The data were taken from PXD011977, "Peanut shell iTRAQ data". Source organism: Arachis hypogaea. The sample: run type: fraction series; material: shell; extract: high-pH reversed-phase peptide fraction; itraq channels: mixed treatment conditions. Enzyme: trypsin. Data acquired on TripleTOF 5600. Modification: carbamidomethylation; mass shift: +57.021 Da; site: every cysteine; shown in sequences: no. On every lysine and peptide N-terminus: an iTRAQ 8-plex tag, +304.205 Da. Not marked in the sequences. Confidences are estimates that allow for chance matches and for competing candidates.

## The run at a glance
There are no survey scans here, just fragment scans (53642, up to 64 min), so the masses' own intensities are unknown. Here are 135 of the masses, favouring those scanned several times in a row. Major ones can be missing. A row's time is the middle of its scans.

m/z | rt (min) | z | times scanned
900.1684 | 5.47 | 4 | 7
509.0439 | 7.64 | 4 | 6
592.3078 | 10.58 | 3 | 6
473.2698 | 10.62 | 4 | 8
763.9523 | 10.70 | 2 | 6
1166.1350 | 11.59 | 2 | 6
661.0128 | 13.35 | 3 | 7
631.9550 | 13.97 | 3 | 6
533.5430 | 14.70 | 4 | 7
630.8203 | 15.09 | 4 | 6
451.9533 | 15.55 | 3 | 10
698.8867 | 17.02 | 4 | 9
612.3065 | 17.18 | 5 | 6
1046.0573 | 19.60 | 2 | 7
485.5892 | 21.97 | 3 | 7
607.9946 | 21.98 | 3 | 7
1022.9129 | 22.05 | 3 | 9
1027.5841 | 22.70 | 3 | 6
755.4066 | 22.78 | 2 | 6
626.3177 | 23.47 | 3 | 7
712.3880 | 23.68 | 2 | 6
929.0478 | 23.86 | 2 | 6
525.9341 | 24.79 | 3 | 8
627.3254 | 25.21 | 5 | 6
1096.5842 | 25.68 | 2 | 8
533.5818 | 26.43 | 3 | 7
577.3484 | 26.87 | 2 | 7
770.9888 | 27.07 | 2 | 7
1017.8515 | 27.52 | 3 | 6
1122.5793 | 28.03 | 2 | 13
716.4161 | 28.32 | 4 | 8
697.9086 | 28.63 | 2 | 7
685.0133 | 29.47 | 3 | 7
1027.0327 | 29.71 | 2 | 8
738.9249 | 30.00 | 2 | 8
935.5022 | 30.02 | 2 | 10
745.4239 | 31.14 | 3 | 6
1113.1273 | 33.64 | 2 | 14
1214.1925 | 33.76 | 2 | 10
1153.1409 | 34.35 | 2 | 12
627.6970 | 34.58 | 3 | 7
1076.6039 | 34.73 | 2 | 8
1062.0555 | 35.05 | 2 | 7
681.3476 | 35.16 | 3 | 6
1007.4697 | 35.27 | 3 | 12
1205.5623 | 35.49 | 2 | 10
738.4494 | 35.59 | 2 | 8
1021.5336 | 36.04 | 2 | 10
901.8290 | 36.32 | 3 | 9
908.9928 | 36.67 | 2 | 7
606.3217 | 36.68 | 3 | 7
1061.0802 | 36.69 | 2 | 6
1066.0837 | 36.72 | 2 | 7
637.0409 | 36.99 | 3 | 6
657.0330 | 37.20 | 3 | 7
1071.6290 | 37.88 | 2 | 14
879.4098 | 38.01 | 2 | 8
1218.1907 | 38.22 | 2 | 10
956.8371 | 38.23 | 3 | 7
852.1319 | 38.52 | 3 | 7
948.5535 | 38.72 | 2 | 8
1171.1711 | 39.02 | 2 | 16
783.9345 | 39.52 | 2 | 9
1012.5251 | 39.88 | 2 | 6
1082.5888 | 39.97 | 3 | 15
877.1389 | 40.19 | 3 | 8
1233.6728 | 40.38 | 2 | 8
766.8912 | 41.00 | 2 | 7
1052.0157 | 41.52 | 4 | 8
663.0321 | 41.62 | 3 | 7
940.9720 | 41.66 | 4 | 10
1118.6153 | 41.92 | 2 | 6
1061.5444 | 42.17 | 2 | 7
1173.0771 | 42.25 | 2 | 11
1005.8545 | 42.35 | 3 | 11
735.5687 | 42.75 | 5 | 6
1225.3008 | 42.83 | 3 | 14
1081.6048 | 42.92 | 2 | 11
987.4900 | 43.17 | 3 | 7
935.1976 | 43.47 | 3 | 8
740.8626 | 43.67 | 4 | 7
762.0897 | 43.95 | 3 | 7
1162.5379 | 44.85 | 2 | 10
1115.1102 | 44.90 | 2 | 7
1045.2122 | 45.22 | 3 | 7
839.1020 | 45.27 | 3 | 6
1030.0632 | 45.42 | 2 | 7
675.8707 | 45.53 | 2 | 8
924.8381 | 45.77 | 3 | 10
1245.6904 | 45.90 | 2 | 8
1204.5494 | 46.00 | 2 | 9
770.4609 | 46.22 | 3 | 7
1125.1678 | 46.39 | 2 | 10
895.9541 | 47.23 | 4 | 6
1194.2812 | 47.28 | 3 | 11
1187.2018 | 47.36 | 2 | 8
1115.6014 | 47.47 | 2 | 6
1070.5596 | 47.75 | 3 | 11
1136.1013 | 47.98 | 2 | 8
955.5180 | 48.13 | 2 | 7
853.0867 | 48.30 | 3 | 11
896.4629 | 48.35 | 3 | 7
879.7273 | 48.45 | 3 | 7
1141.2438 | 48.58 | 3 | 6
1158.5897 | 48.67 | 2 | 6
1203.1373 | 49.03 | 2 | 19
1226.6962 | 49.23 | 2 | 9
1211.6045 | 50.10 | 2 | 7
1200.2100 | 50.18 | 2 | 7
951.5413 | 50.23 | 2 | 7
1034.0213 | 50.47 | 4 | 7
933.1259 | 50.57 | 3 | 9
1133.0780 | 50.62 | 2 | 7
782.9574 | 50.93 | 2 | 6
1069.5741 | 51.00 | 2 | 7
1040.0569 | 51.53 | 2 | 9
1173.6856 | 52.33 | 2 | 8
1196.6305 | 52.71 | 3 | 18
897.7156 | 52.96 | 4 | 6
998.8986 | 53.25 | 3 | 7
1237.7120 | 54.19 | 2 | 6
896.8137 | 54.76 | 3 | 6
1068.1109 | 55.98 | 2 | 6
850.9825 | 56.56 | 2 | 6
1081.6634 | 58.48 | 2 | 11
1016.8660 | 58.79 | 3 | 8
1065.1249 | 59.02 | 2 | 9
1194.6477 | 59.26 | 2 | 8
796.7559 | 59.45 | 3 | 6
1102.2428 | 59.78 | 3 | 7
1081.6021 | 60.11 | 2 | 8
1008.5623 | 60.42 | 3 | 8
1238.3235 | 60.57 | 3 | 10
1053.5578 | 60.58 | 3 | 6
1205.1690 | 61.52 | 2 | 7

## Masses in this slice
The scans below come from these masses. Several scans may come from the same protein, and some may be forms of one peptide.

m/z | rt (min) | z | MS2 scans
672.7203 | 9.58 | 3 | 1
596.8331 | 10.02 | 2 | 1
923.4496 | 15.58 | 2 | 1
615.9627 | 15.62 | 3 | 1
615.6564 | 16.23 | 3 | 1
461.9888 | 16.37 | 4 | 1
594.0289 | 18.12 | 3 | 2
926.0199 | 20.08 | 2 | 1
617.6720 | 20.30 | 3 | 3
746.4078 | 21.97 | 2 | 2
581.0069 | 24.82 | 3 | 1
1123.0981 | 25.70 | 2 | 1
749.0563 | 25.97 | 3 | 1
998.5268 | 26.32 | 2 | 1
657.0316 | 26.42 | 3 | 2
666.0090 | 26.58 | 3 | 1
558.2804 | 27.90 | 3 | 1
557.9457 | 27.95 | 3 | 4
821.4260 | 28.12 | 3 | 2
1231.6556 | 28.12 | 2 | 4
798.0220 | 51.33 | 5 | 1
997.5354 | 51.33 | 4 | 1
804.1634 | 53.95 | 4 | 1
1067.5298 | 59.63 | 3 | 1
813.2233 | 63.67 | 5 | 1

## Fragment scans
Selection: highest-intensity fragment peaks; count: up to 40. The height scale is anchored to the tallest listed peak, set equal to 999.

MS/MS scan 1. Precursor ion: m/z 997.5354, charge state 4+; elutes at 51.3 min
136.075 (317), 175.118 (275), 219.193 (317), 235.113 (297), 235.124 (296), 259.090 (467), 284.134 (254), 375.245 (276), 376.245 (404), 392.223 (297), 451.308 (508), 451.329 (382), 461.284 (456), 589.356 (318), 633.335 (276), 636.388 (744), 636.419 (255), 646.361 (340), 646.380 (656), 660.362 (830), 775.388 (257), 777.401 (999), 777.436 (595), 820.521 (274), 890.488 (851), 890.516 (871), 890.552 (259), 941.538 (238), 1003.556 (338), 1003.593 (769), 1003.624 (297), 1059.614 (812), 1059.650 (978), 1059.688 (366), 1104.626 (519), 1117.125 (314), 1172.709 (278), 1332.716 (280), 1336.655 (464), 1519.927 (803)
Call: AGGVGMILTNNEEYGEELVADPHLLPAAALGQK as its M+1 isotope (fairly confident, 85%)
Source protein: Subtilisin-like protease SBT1.7 (Ahy_B06g085930, A0A444YW37)
Fragment matches: 136.075 Y immonium, 259.090 internal EE, 375.245 y(4)++, 376.245 b(1)+, 461.284 internal PHLL, 589.356 b(4)+, 636.388 y(3)+, 646.380 b(5)+, 777.436 b(6)+, 820.521 y(5)+, 890.516 b(7)+, 1003.593 b(8)+, 1059.650 y(8)+, 1104.626 b(9)+, 1117.125 y(19)++, 1172.709 y(9)+, 1332.716 b(11)+, 1519.927 y(12)+

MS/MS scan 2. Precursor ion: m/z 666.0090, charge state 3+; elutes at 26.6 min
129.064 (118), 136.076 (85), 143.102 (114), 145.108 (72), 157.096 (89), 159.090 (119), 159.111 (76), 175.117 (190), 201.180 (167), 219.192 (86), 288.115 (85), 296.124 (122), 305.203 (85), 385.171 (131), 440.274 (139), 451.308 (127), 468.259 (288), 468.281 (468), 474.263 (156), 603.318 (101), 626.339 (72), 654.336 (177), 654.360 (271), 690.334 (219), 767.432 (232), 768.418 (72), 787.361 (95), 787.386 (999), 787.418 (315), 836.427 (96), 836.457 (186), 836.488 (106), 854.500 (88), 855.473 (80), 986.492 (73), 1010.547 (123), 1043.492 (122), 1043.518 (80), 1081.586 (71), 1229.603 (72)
Call: YWLSVGAQPSEAVER (confident, 99%)
Source protein: Ribosomal protein S16 (Ahy_B01g054968, A0A445AUR2)
Fragment matches: 129.064 internal GA, 136.076 Y immonium, 157.096 internal VG, 159.090 W immonium, 175.117 y(1)+, 288.115 internal SEA, 385.171 internal PSEA, 440.274 a(1)+, 474.263 y(4)+, 690.334 y(6)+, 767.432 b(3)+, 787.386 y(7)+, 836.457 b(4)-H2O+, 986.492 y(9)+, 1010.547 b(6)+, 1043.518 y(10)+, 1081.586 b(7)+, 1229.603 y(12)+

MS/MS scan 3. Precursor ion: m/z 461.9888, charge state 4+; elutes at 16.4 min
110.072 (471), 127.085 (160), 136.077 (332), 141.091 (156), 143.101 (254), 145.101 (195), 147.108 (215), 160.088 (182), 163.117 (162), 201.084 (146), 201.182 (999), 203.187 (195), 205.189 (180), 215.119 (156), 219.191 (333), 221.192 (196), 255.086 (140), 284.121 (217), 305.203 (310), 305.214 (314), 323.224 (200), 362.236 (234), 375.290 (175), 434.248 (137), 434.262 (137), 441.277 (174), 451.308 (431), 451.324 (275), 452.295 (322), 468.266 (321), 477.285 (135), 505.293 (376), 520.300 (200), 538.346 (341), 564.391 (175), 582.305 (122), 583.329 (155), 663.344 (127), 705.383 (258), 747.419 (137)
Call: EALEAMETQSK (fairly confident, 90%)
Source protein: ATP synthase 24 kDa subunit, mitochondrial (Ahy_A03g011981, A0A445DS79)
Fragment matches: 305.214 tag ion, 434.262 b(1)+, 451.324 y(1)+, 505.293 b(2)+, 538.346 y(2)+, 747.419 b(4)+

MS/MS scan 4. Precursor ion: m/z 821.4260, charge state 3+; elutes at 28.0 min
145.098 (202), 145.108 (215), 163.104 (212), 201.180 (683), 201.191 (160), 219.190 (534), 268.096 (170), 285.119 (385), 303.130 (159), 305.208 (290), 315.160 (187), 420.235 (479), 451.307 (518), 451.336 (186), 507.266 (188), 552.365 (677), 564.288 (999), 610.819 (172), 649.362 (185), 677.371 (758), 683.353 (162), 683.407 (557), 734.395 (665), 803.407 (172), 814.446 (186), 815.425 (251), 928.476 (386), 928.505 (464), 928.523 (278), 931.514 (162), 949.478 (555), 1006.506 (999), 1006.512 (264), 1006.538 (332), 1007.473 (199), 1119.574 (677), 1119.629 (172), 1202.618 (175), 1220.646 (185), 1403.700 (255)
Call: DSGIGSQGITNSINMMTK (confident, 99%)
Source protein: NADP-dependent glyceraldehyde-3-phosphate dehydrogenase (Ahy_B01g055207, A0A445AVK1)
Fragment matches: 285.119 internal TNS-H2O, 303.130 internal TNS, 305.208 tag ion, 420.235 b(1)+, 451.307 y(1)+, 507.266 b(2)+, 552.365 y(2)+, 564.288 b(3)+, 677.371 b(4)+, 683.407 y(3)+, 734.395 b(5)+, 803.407 b(6)-H2O+, 814.446 y(4)+, 815.425 precursor-H2O+++, 928.476 y(5)+, 949.478 b(7)+, 1006.512 b(8)+, 1119.574 b(9)+, 1202.618 b(10)-H2O+, 1220.646 b(10)+, 1403.700 b(12)-H2O+

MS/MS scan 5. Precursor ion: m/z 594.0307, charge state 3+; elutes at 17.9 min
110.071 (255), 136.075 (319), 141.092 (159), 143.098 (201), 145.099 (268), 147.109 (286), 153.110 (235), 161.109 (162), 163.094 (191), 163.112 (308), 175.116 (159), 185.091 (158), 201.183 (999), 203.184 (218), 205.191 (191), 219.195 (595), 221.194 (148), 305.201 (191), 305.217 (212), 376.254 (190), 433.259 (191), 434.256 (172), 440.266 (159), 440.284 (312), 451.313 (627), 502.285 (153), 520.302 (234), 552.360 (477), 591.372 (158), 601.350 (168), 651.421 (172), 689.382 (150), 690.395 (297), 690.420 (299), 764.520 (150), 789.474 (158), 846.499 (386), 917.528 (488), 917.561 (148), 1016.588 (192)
Call: QSVAVGAVIVTK (confident, 99%)
Source protein: Signal recognition particle 54 kDa protein (Ahy_B05g074560, A0A444YZJ2)
Fragment matches: 451.313 y(1)+, 502.285 b(2)-H2O+, 520.302 b(2)+, 552.360 y(2)+, 591.372 a(3)+, 601.350 b(3)-H2O+, 690.420 b(4)+, 764.520 y(4)+, 789.474 b(5)+, 846.499 b(6)+, 917.528 b(7)+, 1016.588 b(8)+

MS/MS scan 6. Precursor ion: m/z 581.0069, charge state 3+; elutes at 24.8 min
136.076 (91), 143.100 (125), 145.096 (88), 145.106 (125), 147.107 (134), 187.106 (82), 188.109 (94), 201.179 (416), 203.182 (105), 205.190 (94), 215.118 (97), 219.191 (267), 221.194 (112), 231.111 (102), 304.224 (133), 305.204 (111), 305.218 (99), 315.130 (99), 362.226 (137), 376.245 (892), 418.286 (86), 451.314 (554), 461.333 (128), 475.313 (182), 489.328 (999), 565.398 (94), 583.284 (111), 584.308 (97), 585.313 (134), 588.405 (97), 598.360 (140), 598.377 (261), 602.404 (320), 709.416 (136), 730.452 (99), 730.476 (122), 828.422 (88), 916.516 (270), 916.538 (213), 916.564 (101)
Call: ALIQADVQFK (confident, 99%)
Source protein: Signal recognition particle 54 kDa protein (Ahy_B05g074560, A0A444YZJ2)
Fragment matches: 376.245 b(1)+, 451.314 y(1)+, 461.333 a(2)+, 489.328 b(2)+, 598.377 y(2)+, 602.404 b(3)+, 709.416 y(3)-NH3+, 730.476 b(4)+, 916.538 b(6)+

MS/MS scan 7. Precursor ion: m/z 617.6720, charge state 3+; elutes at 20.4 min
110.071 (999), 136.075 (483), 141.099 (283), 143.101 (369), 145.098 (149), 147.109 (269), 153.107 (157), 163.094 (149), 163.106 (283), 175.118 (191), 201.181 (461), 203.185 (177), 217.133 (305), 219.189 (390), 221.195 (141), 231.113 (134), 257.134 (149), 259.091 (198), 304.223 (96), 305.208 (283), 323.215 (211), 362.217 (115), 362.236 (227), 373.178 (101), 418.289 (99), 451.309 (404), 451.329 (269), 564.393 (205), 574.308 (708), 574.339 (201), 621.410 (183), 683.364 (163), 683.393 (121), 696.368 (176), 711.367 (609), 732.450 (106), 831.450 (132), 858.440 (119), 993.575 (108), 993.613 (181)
Call: GPDHFPFQGIK (confident, 99%)
Source protein: NADP-dependent glyceraldehyde-3-phosphate dehydrogenase (Ahy_B01g055207, A0A445AVK1)
Fragment matches: 110.071 H immonium, 305.208 tag ion, 362.236 b(1)+, 451.309 y(1)+, 564.393 y(2)+, 574.308 b(3)+, 621.410 y(3)+, 711.367 b(4)+, 732.450 y(4)-NH3+, 858.440 b(5)+, 993.613 y(6)+

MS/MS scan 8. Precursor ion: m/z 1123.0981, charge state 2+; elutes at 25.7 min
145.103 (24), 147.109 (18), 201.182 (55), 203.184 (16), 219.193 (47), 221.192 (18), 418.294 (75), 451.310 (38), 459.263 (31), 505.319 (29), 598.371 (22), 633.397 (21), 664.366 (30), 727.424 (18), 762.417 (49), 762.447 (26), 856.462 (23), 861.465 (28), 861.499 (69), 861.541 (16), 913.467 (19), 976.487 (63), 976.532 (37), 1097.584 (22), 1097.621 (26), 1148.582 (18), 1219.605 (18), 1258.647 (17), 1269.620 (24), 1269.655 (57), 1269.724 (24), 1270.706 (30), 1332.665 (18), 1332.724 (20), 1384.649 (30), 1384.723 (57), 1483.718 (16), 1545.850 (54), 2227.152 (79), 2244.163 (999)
Call: ISQEVN[Deamidated]GDALGEEFK (fairly confident, 90%)
Source protein: 40S ribosomal protein S6 (Ahy_A09g045942, A0A445BNH3)
Fragment matches: 418.294 b(1)+, 451.310 y(1)+, 505.319 b(2)+, 633.397 b(3)+, 727.424 y(3)+, 762.417 b(4)+, 856.462 y(4)+, 861.499 b(5)+, 976.532 b(6)+, 1097.621 y(7)+, 1148.582 b(8)+, 1219.605 b(9)+, 1269.655 y(9)+, 1332.665 b(10)+

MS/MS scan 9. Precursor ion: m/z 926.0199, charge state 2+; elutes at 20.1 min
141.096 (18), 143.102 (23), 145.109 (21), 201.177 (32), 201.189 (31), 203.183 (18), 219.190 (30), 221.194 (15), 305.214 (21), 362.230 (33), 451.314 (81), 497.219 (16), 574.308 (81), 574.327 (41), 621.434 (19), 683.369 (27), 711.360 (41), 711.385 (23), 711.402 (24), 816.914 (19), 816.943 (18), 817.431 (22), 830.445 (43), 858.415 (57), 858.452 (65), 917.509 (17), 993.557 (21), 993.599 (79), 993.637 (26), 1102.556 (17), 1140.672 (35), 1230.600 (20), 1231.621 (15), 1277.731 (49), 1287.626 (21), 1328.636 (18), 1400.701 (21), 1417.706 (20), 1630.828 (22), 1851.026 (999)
The same neutral mass as scan 7, in a different charge state and at about the same time. Shared peaks include scan 7's b(1)+, b(3)+, b(4)+, b(5)+, y(1)+ and y(6)+.
Call: GPDHFPFQGIK (confident, 99%)
Source protein: NADP-dependent glyceraldehyde-3-phosphate dehydrogenase (Ahy_B01g055207, A0A445AVK1)
Fragment matches: 362.230 b(1)+, 451.314 y(1)+, 574.308 b(3)+, 621.434 y(3)+, 683.369 a(4)+, 711.385 b(4)+, 830.445 a(5)+, 858.452 b(5)+, 917.509 precursor-NH3++, 993.599 y(6)+, 1102.556 b(7)+, 1140.672 y(7)+, 1230.600 b(8)+, 1277.731 y(8)+, 1287.626 b(9)+, 1400.701 b(10)+, 1851.026 precursor+

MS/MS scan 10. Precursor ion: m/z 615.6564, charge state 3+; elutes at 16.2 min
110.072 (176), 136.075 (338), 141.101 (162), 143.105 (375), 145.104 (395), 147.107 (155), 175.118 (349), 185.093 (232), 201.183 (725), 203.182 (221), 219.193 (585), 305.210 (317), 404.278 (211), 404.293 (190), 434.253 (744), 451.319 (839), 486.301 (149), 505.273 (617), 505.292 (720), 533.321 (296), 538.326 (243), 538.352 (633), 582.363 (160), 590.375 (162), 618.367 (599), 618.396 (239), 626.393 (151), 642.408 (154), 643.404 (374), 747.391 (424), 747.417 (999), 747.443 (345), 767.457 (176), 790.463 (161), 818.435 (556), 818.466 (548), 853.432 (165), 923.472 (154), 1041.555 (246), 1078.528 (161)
The same neutral mass as scan 3, at another charge and at about the same time. The peaks in common include scan 3's b(1)+, b(2)+, b(4)+, y(1)+ and y(2)+.
Call: EALEAMETQSK (confident, 99%)
Source protein: ATP synthase 24 kDa subunit, mitochondrial (Ahy_A03g011981, A0A445DS79)
Fragment matches: 305.210 tag ion, 434.253 b(1)+, 451.319 y(1)+, 505.273 y(6)-H2O++, 505.292 b(2)+, 538.352 y(2)+, 590.375 a(3)+, 618.367 b(3)+, 747.417 b(4)+, 767.457 y(4)+, 790.463 a(5)+, 818.466 b(5)+, 1078.528 b(7)+

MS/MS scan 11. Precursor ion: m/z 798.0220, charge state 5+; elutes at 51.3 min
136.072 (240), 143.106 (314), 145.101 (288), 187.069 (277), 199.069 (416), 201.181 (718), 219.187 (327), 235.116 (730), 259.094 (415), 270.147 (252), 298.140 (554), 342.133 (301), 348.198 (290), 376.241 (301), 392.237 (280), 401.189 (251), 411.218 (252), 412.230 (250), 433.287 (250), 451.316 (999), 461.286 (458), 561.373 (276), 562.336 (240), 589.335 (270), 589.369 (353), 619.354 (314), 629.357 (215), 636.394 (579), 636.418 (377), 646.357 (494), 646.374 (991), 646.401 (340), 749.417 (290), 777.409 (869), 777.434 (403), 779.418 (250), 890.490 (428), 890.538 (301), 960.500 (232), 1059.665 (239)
Call: AGGVGMILTNNEEYGEELVADPHLLPAAALGQK (tentative, 60%)
Source protein: Subtilisin-like protease SBT1.7 (Ahy_B06g085930, A0A444YW37), if the peptide is right
Fragment matches: 348.198 internal PHL, 451.316 y(1)+, 461.286 internal PHLL, 589.369 b(4)+, 636.394 y(3)+, 646.374 b(5)+, 777.434 b(6)+, 890.490 b(7)+, 1059.665 y(8)+

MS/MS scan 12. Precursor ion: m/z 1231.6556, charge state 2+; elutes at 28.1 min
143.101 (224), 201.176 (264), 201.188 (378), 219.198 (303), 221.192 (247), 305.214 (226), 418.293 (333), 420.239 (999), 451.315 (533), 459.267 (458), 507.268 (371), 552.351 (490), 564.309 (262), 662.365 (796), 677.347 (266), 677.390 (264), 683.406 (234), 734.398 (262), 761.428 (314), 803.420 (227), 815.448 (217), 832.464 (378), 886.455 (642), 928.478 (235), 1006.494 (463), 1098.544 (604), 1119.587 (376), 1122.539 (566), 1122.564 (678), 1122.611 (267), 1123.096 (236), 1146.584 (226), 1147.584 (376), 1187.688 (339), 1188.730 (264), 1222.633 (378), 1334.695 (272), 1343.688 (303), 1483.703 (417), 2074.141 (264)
The same neutral mass as scan 4, at another charge and at about the same time. The peaks in common include scan 4's b(1)+, b(2)+, b(5)+, b(8)+, b(9)+, y(1)+, y(3)+ and y(5)+.
Call: DSGIGSQGITNSINMMTK (confident, 99%)
Source protein: NADP-dependent glyceraldehyde-3-phosphate dehydrogenase (Ahy_B01g055207, A0A445AVK1)
Fragment matches: 420.239 b(1)+, 451.315 y(1)+, 507.268 b(2)+, 677.390 b(4)+, 683.406 y(3)+, 734.398 b(5)+, 803.420 b(6)-H2O+, 928.478 y(5)+, 1006.494 b(8)+, 1119.587 b(9)+, 1222.633 precursor-H2O++, 1334.695 b(11)+, 1343.688 y(9)+

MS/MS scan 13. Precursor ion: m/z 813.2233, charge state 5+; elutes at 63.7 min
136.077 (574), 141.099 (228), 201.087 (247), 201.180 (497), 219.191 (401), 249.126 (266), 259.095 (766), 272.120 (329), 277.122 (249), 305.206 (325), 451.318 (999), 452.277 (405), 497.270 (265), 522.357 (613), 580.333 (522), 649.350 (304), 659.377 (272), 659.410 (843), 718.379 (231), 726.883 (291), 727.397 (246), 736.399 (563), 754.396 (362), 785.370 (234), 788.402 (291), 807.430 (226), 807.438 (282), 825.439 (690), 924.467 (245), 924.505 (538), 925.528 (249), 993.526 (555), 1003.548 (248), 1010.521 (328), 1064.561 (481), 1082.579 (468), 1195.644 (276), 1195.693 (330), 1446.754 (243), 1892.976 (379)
Call: FQSSAVSALQEAAEAYLVGLFEDTNLCAIHAK (fairly confident, 90%)
Source protein: Histone H3 (Ahy_A08g039081, A0A445A966)
Fragment matches: 136.077 Y immonium, 201.087 internal EA, 272.120 internal EAA, 451.318 y(1)+, 452.277 b(1)+, 522.357 y(2)+, 580.333 b(2)+, 649.350 b(3)-H2O+, 659.410 y(3)+, 736.399 b(4)-H2O+, 754.396 b(4)+, 788.402 y(11)++, 807.430 b(5)-H2O+, 825.439 b(5)+, 924.505 b(6)+, 993.526 b(7)-H2O+, 1003.548 y(6)+, 1064.561 b(8)-H2O+, 1082.579 b(8)+, 1195.644 b(9)+, 1446.754 y(10)+, 1892.976 y(14)+

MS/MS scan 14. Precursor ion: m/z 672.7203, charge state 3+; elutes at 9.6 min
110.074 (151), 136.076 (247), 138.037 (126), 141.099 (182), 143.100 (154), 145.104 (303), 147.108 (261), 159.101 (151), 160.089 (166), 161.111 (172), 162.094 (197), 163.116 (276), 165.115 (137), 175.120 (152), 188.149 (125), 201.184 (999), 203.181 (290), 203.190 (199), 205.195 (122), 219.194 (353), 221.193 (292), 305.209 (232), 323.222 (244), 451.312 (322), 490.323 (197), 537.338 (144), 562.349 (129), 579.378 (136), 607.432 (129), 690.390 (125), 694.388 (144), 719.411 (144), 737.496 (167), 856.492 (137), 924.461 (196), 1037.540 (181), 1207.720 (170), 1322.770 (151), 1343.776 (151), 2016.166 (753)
Call: KLEIDDDQK (confident, 99%)
Source protein: 40S ribosomal protein S6 (Ahy_A09g045942, A0A445BNH3)
Fragment matches: 451.312 y(1)+, 490.323 b(3)++, 562.349 y(2)-NH3+, 579.378 y(2)+, 719.411 b(7)++, 924.461 y(5)+, 1037.540 y(6)+, 1322.770 b(6)+, 2016.166 precursor+

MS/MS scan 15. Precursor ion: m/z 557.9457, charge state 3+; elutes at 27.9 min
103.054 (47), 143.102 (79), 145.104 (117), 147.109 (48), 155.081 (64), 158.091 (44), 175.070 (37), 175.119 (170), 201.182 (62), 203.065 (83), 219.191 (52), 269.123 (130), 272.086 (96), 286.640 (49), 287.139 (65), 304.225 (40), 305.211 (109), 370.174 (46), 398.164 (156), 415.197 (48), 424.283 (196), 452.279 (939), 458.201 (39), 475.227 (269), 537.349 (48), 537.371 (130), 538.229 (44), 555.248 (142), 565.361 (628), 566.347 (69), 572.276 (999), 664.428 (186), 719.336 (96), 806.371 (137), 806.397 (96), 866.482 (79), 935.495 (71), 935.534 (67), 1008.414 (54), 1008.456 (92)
Call: FLVSDSFPGNER (confident, 99%)
Source protein: NADP-dependent glyceraldehyde-3-phosphate dehydrogenase (Ahy_B01g055207, A0A445AVK1)
Fragment matches: 155.081 internal PG, 158.091 y(1)-NH3+, 175.070 internal SD-CO, 175.119 y(1)+, 203.065 internal SD, 269.123 internal PGN, 286.640 y(5)++, 287.139 y(2)-NH3+, 305.211 tag ion, 398.164 internal PGNE, 424.283 a(1)+, 452.279 b(1)+, 458.201 y(4)-NH3+, 475.227 y(4)+, 537.371 a(2)+, 555.248 y(5)-NH3+, 565.361 b(2)+, 572.276 y(5)+, 664.428 b(3)+, 719.336 y(6)+, 806.371 y(7)+, 866.482 b(5)+, 935.495 b(6)-H2O+, 1008.414 y(9)+

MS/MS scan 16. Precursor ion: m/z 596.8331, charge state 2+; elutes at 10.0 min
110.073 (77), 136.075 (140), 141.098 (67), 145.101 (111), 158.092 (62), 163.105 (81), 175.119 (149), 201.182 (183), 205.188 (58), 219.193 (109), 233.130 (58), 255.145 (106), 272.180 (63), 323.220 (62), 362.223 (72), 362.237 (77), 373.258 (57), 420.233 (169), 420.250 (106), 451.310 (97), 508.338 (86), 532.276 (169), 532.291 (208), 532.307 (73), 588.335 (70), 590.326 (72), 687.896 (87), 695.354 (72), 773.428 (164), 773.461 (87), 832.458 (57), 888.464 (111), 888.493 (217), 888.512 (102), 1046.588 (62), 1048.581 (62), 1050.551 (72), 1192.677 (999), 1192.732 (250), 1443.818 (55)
Call: DAVTEVVR (fairly confident, 85%); or DGLEIWR (doubtful, 5%)
Source protein: NADP-dependent glyceraldehyde-3-phosphate dehydrogenase (Ahy_B01g055207, A0A445AVK1)
Fragment matches (best match): 158.092 y(1)-NH3+, 175.119 y(1)+, 373.258 y(3)+, 420.233 b(1)+, 588.335 precursor-NH3++, 773.461 y(7)+, 1192.677 precursor+

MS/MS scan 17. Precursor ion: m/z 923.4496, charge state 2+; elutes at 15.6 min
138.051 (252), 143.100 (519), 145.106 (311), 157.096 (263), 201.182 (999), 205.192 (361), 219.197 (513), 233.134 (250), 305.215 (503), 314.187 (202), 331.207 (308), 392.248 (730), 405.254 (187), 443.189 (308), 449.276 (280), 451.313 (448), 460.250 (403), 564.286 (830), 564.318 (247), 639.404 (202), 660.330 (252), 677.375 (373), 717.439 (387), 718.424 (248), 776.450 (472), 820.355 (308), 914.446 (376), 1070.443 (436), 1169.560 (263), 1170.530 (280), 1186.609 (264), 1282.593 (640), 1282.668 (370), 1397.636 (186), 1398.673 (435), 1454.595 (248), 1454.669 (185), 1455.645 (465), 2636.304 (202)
Call: SGDLVSYCAEEGVR (confident, 99%)
Source protein: NADP-dependent glyceraldehyde-3-phosphate dehydrogenase (Ahy_B01g055207, A0A445AVK1)
Fragment matches: 314.187 y(3)-NH3+, 331.207 y(3)+, 392.248 b(1)+, 460.250 y(4)+, 564.286 b(3)+, 660.330 y(6)+, 677.375 b(4)+, 776.450 b(5)+, 820.355 y(7)+, 914.446 precursor-H2O++, 1070.443 y(9)+, 1282.593 y(11)+, 1397.636 y(12)+, 1454.669 y(13)+

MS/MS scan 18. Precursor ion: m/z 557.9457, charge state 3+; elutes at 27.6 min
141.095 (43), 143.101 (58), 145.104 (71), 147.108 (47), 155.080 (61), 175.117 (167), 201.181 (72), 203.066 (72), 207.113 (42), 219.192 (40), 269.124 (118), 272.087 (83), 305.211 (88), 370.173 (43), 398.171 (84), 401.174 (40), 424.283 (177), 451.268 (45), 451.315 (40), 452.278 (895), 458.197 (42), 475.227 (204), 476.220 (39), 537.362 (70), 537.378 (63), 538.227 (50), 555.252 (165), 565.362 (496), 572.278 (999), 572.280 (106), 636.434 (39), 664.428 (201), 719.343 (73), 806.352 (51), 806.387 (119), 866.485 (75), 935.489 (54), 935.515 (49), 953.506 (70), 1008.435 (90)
Same precursor as scan 15 and at about the same time. Recurring here: that scan's b(3)+, b(5)+, y(1)+, y(4)+, y(5)+, y(6)+, y(7)+ and y(9)+.
Call: FLVSDSFPGNER (confident, 99%)
Source protein: NADP-dependent glyceraldehyde-3-phosphate dehydrogenase (Ahy_B01g055207, A0A445AVK1)
Fragment matches: 155.080 internal PG, 175.117 y(1)+, 203.066 internal SD, 269.124 internal PGN, 305.211 tag ion, 401.174 y(3)-NH3+, 424.283 a(1)+, 452.278 b(1)+, 458.197 y(4)-NH3+, 475.227 y(4)+, 537.362 a(2)+, 555.252 y(5)-NH3+, 565.362 b(2)+, 572.278 y(5)+, 636.434 a(3)+, 664.428 b(3)+, 719.343 y(6)+, 806.387 y(7)+, 866.485 b(5)+, 935.515 b(6)-H2O+, 953.506 b(6)+, 1008.435 y(9)+

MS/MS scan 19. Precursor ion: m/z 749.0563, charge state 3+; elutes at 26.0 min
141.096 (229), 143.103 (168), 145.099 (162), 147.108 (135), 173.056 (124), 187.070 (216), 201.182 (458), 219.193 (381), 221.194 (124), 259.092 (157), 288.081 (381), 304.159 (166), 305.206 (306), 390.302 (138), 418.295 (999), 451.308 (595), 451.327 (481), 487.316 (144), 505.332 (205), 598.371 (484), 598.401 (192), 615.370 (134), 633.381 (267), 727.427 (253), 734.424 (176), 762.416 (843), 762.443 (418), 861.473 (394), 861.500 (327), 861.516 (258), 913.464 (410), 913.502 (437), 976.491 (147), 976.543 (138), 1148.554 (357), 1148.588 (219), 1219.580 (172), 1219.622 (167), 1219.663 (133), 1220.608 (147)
The same neutral mass as scan 8, at another charge and at about the same time. Recurring here: that scan's b(1)+, b(5)+, b(6)+, b(8)+, b(9)+ and y(3)+.
Call: ISQEVN[Deamidated]GDALGEEFK (confident, 99%)
Source protein: 40S ribosomal protein S6 (Ahy_A09g045942, A0A445BNH3)
Fragment matches: 390.302 a(1)+, 418.295 b(1)+, 451.327 y(1)+, 487.316 b(2)-H2O+, 505.332 b(2)+, 598.401 y(2)+, 615.370 b(3)-H2O+, 633.381 b(3)+, 727.427 y(3)+, 762.443 b(4)+, 861.500 b(5)+, 913.502 y(5)+, 976.543 b(6)+, 1148.588 b(8)+, 1219.622 b(9)+

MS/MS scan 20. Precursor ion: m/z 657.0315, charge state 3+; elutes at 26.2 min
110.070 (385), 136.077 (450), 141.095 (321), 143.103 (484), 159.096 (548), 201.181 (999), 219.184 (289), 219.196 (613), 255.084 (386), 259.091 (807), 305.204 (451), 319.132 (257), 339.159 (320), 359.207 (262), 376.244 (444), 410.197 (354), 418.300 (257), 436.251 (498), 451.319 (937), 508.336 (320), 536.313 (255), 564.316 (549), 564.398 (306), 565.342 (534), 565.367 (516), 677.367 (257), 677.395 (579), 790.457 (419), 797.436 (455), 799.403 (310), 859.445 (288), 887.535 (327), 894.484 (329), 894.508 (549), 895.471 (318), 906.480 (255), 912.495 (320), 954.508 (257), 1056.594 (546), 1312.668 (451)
Call: AGMIPLQM[Oxidation]ELGGK (confident, 99%)
Source protein: NADP-dependent glyceraldehyde-3-phosphate dehydrogenase (Ahy_B01g055207, A0A445AVK1)
Fragment matches: 376.244 b(1)+, 451.319 y(1)+, 508.336 y(2)+, 536.313 a(3)+, 564.316 b(3)+, 565.367 y(3)+, 677.395 b(4)+, 790.457 y(5)-NH3+, 797.436 y(12)++, 887.535 b(6)+, 954.508 y(6)+

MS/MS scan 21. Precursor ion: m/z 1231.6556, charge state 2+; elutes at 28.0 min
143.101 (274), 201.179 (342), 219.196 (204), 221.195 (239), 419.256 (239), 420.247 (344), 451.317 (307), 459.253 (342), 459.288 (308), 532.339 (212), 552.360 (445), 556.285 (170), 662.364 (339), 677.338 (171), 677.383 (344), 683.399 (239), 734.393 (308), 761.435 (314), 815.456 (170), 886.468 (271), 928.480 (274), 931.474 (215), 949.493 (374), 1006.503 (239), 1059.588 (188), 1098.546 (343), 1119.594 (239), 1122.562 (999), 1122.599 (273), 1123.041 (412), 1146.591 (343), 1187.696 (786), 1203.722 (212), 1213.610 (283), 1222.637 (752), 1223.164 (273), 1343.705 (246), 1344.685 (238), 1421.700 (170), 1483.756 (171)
The same precursor as scan 12 and at about the same time. Recurring here: that scan's b(4)+, b(5)+, b(8)+, b(9)+, y(1)+, y(3)+, y(5)+ and y(9)+.
Call: DSGIGSQGITNSINMMTK (confident, 99%)
Source protein: NADP-dependent glyceraldehyde-3-phosphate dehydrogenase (Ahy_B01g055207, A0A445AVK1)
Fragment matches: 420.247 b(1)+, 451.317 y(1)+, 552.360 y(2)+, 677.383 b(4)+, 683.399 y(3)+, 734.393 b(5)+, 928.480 y(5)+, 931.474 b(7)-H2O+, 949.493 b(7)+, 1006.503 b(8)+, 1119.594 b(9)+, 1222.637 precursor-H2O++, 1343.705 y(9)+, 1421.700 b(12)+

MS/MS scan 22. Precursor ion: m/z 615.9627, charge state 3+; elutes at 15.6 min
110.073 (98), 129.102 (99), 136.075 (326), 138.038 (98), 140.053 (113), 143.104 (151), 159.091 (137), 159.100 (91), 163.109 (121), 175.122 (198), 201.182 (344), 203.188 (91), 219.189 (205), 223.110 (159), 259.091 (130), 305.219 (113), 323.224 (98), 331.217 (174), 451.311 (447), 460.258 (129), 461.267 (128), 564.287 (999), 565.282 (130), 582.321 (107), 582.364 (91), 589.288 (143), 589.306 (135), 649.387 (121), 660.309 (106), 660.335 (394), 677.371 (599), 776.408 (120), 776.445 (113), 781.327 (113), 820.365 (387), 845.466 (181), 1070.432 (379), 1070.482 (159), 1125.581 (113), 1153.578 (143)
Same neutral mass as scan 17, in a different charge state and at about the same time. Recurring here: that scan's b(3)+, b(4)+, b(5)+, y(4)+, y(6)+ and y(7)+.
Call: SGDLVSYCAEEGVR (confident, 99%)
Source protein: NADP-dependent glyceraldehyde-3-phosphate dehydrogenase (Ahy_B01g055207, A0A445AVK1)
Fragment matches: 136.075 Y immonium, 175.122 y(1)+, 259.091 internal EE, 460.258 y(4)+, 564.287 b(3)+, 589.288 y(5)+, 649.387 a(4)+, 660.335 y(6)+, 677.371 b(4)+, 776.445 b(5)+, 820.365 y(7)+, 845.466 b(6)-H2O+

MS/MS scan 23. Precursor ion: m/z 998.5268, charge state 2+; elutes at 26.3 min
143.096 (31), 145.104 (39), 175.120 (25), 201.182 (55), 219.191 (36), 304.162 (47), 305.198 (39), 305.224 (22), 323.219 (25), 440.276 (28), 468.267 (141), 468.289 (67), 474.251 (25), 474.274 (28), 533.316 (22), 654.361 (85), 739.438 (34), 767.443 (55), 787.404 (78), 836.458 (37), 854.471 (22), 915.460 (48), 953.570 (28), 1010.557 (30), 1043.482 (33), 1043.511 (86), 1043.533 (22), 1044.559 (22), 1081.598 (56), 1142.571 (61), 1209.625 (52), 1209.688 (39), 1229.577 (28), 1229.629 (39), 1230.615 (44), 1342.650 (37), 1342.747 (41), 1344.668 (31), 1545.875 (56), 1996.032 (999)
The same neutral mass as scan 2, in a different charge state and at about the same time. Recurring here: that scan's b(3)+, b(6)+, b(7)+, y(1)+, y(4)+, y(7)+, y(10)+ and y(12)+.
Call: YWLSVGAQPSEAVER (confident, 99%)
Source protein: Ribosomal protein S16 (Ahy_B01g054968, A0A445AUR2)
Fragment matches: 175.120 y(1)+, 304.162 y(2)+, 440.276 a(1)+, 468.267 b(1)+, 474.274 y(4)+, 654.361 b(2)+, 739.438 a(3)+, 767.443 b(3)+, 787.404 y(7)+, 836.458 b(4)-H2O+, 854.471 b(4)+, 915.460 y(8)+, 1010.557 b(6)+, 1043.511 y(10)+, 1081.598 b(7)+, 1142.571 y(11)+, 1229.629 y(12)+

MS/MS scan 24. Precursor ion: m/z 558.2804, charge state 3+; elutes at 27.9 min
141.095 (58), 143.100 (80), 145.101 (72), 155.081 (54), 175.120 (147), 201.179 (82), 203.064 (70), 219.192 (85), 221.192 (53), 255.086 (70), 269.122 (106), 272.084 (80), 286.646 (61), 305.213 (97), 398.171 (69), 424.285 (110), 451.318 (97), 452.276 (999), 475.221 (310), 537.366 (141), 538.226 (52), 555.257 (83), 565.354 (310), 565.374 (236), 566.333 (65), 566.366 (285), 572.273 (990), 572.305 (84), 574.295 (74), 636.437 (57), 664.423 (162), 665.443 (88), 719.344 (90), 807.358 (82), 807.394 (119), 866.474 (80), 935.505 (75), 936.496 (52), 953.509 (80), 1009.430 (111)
Call: FLVSDSFPGNER as its M+1 isotope (leaning, 65%)
Source protein: NADP-dependent glyceraldehyde-3-phosphate dehydrogenase (Ahy_B01g055207, A0A445AVK1), if the peptide is right
Fragment matches: 155.081 internal PG, 175.120 y(1)+, 203.064 internal SD, 269.122 internal PGN, 286.646 y(5)++, 424.285 a(1)+, 452.276 b(1)+, 475.221 y(4)+, 537.366 a(2)+, 555.257 y(5)-NH3+, 565.374 b(2)+, 572.273 y(5)+, 636.437 a(3)+, 664.423 b(3)+, 719.344 y(6)+, 866.474 b(5)+, 935.505 b(6)-H2O+, 953.509 b(6)+

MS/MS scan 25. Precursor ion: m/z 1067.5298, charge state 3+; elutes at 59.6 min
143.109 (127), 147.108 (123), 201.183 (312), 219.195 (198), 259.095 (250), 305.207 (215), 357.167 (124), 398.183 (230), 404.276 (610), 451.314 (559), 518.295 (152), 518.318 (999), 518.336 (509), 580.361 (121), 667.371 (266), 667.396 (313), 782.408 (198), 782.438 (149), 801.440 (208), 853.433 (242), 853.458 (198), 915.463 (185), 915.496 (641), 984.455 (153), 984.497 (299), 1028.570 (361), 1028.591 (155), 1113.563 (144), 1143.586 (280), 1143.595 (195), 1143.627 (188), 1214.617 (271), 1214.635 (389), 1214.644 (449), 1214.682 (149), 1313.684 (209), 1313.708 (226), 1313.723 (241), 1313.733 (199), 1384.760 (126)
Call: VNPWNIDAVADAMDSALEMADSEK (confident, 99%)
Source protein: alpha,alpha-trehalose-phosphate synthase (UDP-forming) (Ahy_B03g062446, A0A444ZUN3)
Fragment matches: 398.183 internal NPW, 404.276 b(1)+, 451.314 y(1)+, 518.318 b(2)+, 580.361 y(2)+, 667.396 y(3)+, 782.408 y(4)+, 853.458 y(5)+, 915.496 b(5)+, 984.497 y(6)+, 1028.591 b(6)+, 1143.595 b(7)+, 1214.644 b(8)+, 1313.708 b(9)+, 1384.760 b(10)+

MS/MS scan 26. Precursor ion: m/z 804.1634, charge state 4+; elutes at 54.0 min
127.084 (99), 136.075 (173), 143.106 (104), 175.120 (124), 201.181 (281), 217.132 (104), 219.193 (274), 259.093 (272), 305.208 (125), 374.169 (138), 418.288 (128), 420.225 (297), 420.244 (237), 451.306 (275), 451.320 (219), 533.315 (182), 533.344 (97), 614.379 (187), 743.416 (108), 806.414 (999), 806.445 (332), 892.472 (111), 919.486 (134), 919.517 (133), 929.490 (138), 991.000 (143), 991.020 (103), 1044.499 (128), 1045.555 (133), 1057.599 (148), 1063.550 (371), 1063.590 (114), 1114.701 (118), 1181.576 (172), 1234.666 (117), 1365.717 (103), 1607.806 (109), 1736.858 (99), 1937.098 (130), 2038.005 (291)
Call: DLTGDISGLGPFEIEALHDWEYK (confident, 99%)
Source protein: DNA mismatch repair protein MSH3 (Ahy_A09g042475, A0A445BG06)
Fragment matches: 136.075 Y immonium, 305.208 tag ion, 374.169 internal PFE, 420.244 b(1)+, 451.320 y(1)+, 533.315 b(2)+, 614.379 y(2)+, 743.416 y(3)+, 806.414 b(5)+, 919.517 b(6)+, 929.490 y(4)+, 991.000 y(13)++, 1045.555 b(8)-H2O+, 1063.550 b(8)+, 1181.576 y(6)+, 1365.717 y(8)+, 1607.806 y(10)+, 1736.858 y(11)+, 2038.005 y(14)+

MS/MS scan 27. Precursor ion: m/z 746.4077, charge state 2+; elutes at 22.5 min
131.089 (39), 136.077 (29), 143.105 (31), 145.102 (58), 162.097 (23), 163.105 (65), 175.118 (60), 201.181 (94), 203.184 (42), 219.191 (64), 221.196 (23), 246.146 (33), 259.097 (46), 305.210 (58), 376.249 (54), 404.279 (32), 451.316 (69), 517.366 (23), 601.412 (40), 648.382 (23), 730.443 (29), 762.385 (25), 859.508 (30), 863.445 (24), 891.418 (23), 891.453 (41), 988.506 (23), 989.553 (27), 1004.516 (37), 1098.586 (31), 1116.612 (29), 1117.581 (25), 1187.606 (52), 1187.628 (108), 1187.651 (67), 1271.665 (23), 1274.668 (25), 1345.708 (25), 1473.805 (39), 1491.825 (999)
Call: AQEEEILSLR (fairly confident, 90%)
Source protein: Uncharacterized protein (Ahy_A02g009928, A0A445EIK4)
Fragment matches: 175.118 y(1)+, 305.210 tag ion, 376.249 b(1)+, 730.443 y(6)+, 762.385 b(4)+, 1004.516 b(6)+, 1098.586 y(9)-H2O+, 1187.606 b(8)-NH3+, 1491.825 precursor+

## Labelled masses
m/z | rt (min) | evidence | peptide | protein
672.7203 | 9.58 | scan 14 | KLEIDDDQK | 40S ribosomal protein S6 (A0A445BNH3)
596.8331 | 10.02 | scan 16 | DAVTEVVR | NADP-dependent glyceraldehyde-3-phosphate dehydrogenase (A0A445AVK1)
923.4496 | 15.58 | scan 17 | SGDLVSYCAEEGVR | NADP-dependent glyceraldehyde-3-phosphate dehydrogenase (A0A445AVK1)
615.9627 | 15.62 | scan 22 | SGDLVSYCAEEGVR | NADP-dependent glyceraldehyde-3-phosphate dehydrogenase (A0A445AVK1)
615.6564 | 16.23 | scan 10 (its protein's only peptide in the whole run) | EALEAMETQSK | ATP synthase 24 kDa subunit, mitochondrial (A0A445DS79) (rests on one peptide)
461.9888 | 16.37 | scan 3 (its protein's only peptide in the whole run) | EALEAMETQSK | ATP synthase 24 kDa subunit, mitochondrial (A0A445DS79) (rests on one peptide)
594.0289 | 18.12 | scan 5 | QSVAVGAVIVTK | Signal recognition particle 54 kDa protein (A0A444YZJ2)
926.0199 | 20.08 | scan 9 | GPDHFPFQGIK | NADP-dependent glyceraldehyde-3-phosphate dehydrogenase (A0A445AVK1)
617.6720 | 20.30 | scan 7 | GPDHFPFQGIK | NADP-dependent glyceraldehyde-3-phosphate dehydrogenase (A0A445AVK1)
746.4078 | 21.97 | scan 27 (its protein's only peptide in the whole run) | AQEEEILSLR | Uncharacterized protein (A0A445EIK4) (rests on one peptide)
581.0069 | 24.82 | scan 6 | ALIQADVQFK | Signal recognition particle 54 kDa protein (A0A444YZJ2)
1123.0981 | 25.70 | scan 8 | ISQEVN[Deamidated]GDALGEEFK | 40S ribosomal protein S6 (A0A445BNH3)
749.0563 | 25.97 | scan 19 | ISQEVN[Deamidated]GDALGEEFK | 40S ribosomal protein S6 (A0A445BNH3)
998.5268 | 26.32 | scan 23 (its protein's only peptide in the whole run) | YWLSVGAQPSEAVER | Ribosomal protein S16 (A0A445AUR2) (rests on one peptide)
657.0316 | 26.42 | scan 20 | AGMIPLQM[Oxidation]ELGGK | NADP-dependent glyceraldehyde-3-phosphate dehydrogenase (A0A445AVK1)
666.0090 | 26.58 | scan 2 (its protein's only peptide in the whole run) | YWLSVGAQPSEAVER | Ribosomal protein S16 (A0A445AUR2) (rests on one peptide)
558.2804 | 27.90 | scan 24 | FLVSDSFPGNER as its M+1 isotope (uncertain) | NADP-dependent glyceraldehyde-3-phosphate dehydrogenase (A0A445AVK1), if the peptide is right
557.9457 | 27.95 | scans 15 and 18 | FLVSDSFPGNER | NADP-dependent glyceraldehyde-3-phosphate dehydrogenase (A0A445AVK1)
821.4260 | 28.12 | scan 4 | DSGIGSQGITNSINMMTK | NADP-dependent glyceraldehyde-3-phosphate dehydrogenase (A0A445AVK1)
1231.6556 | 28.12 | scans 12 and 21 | DSGIGSQGITNSINMMTK | NADP-dependent glyceraldehyde-3-phosphate dehydrogenase (A0A445AVK1)
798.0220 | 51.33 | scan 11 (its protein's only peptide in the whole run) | AGGVGMILTNNEEYGEELVADPHLLPAAALGQK (uncertain) | Subtilisin-like protease SBT1.7 (A0A444YW37), if the peptide is right (rests on one peptide)
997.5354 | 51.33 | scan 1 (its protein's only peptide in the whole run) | AGGVGMILTNNEEYGEELVADPHLLPAAALGQK as its M+1 isotope | Subtilisin-like protease SBT1.7 (A0A444YW37) (rests on one peptide)
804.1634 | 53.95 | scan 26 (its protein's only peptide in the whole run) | DLTGDISGLGPFEIEALHDWEYK | DNA mismatch repair protein MSH3 (A0A445BG06) (rests on one peptide)
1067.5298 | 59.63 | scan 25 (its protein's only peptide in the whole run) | VNPWNIDAVADAMDSALEMADSEK | alpha,alpha-trehalose-phosphate synthase (UDP-forming) (A0A444ZUN3) (rests on one peptide)
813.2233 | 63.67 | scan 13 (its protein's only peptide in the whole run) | FQSSAVSALQEAAEAYLVGLFEDTNLCAIHAK | Histone H3 (A0A445A966) (rests on one peptide)

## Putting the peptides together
- Scans 4, 7, 9, 12, 15, 16, 17, 18, 20, 21 and 22: 6 peptides of NADP-dependent glyceraldehyde-3-phosphate dehydrogenase (Ahy_B01g055207, A0A445AVK1). These scans cover residues 109-130, 137-148, 256-268 and 452-480 of its 496 residues. Scan 24 may belong here too.
- Scans 5 and 6: 2 peptides of Signal recognition particle 54 kDa protein (Ahy_B05g074560, A0A444YZJ2). These scans cover residues 38-47 and 238-249 of its 464 residues.
- Scans 8, 14 and 19: 2 peptides of 40S ribosomal protein S6 (Ahy_A09g045942, A0A445BNH3). These scans cover residues 15-23 and 55-69 of its 272 residues.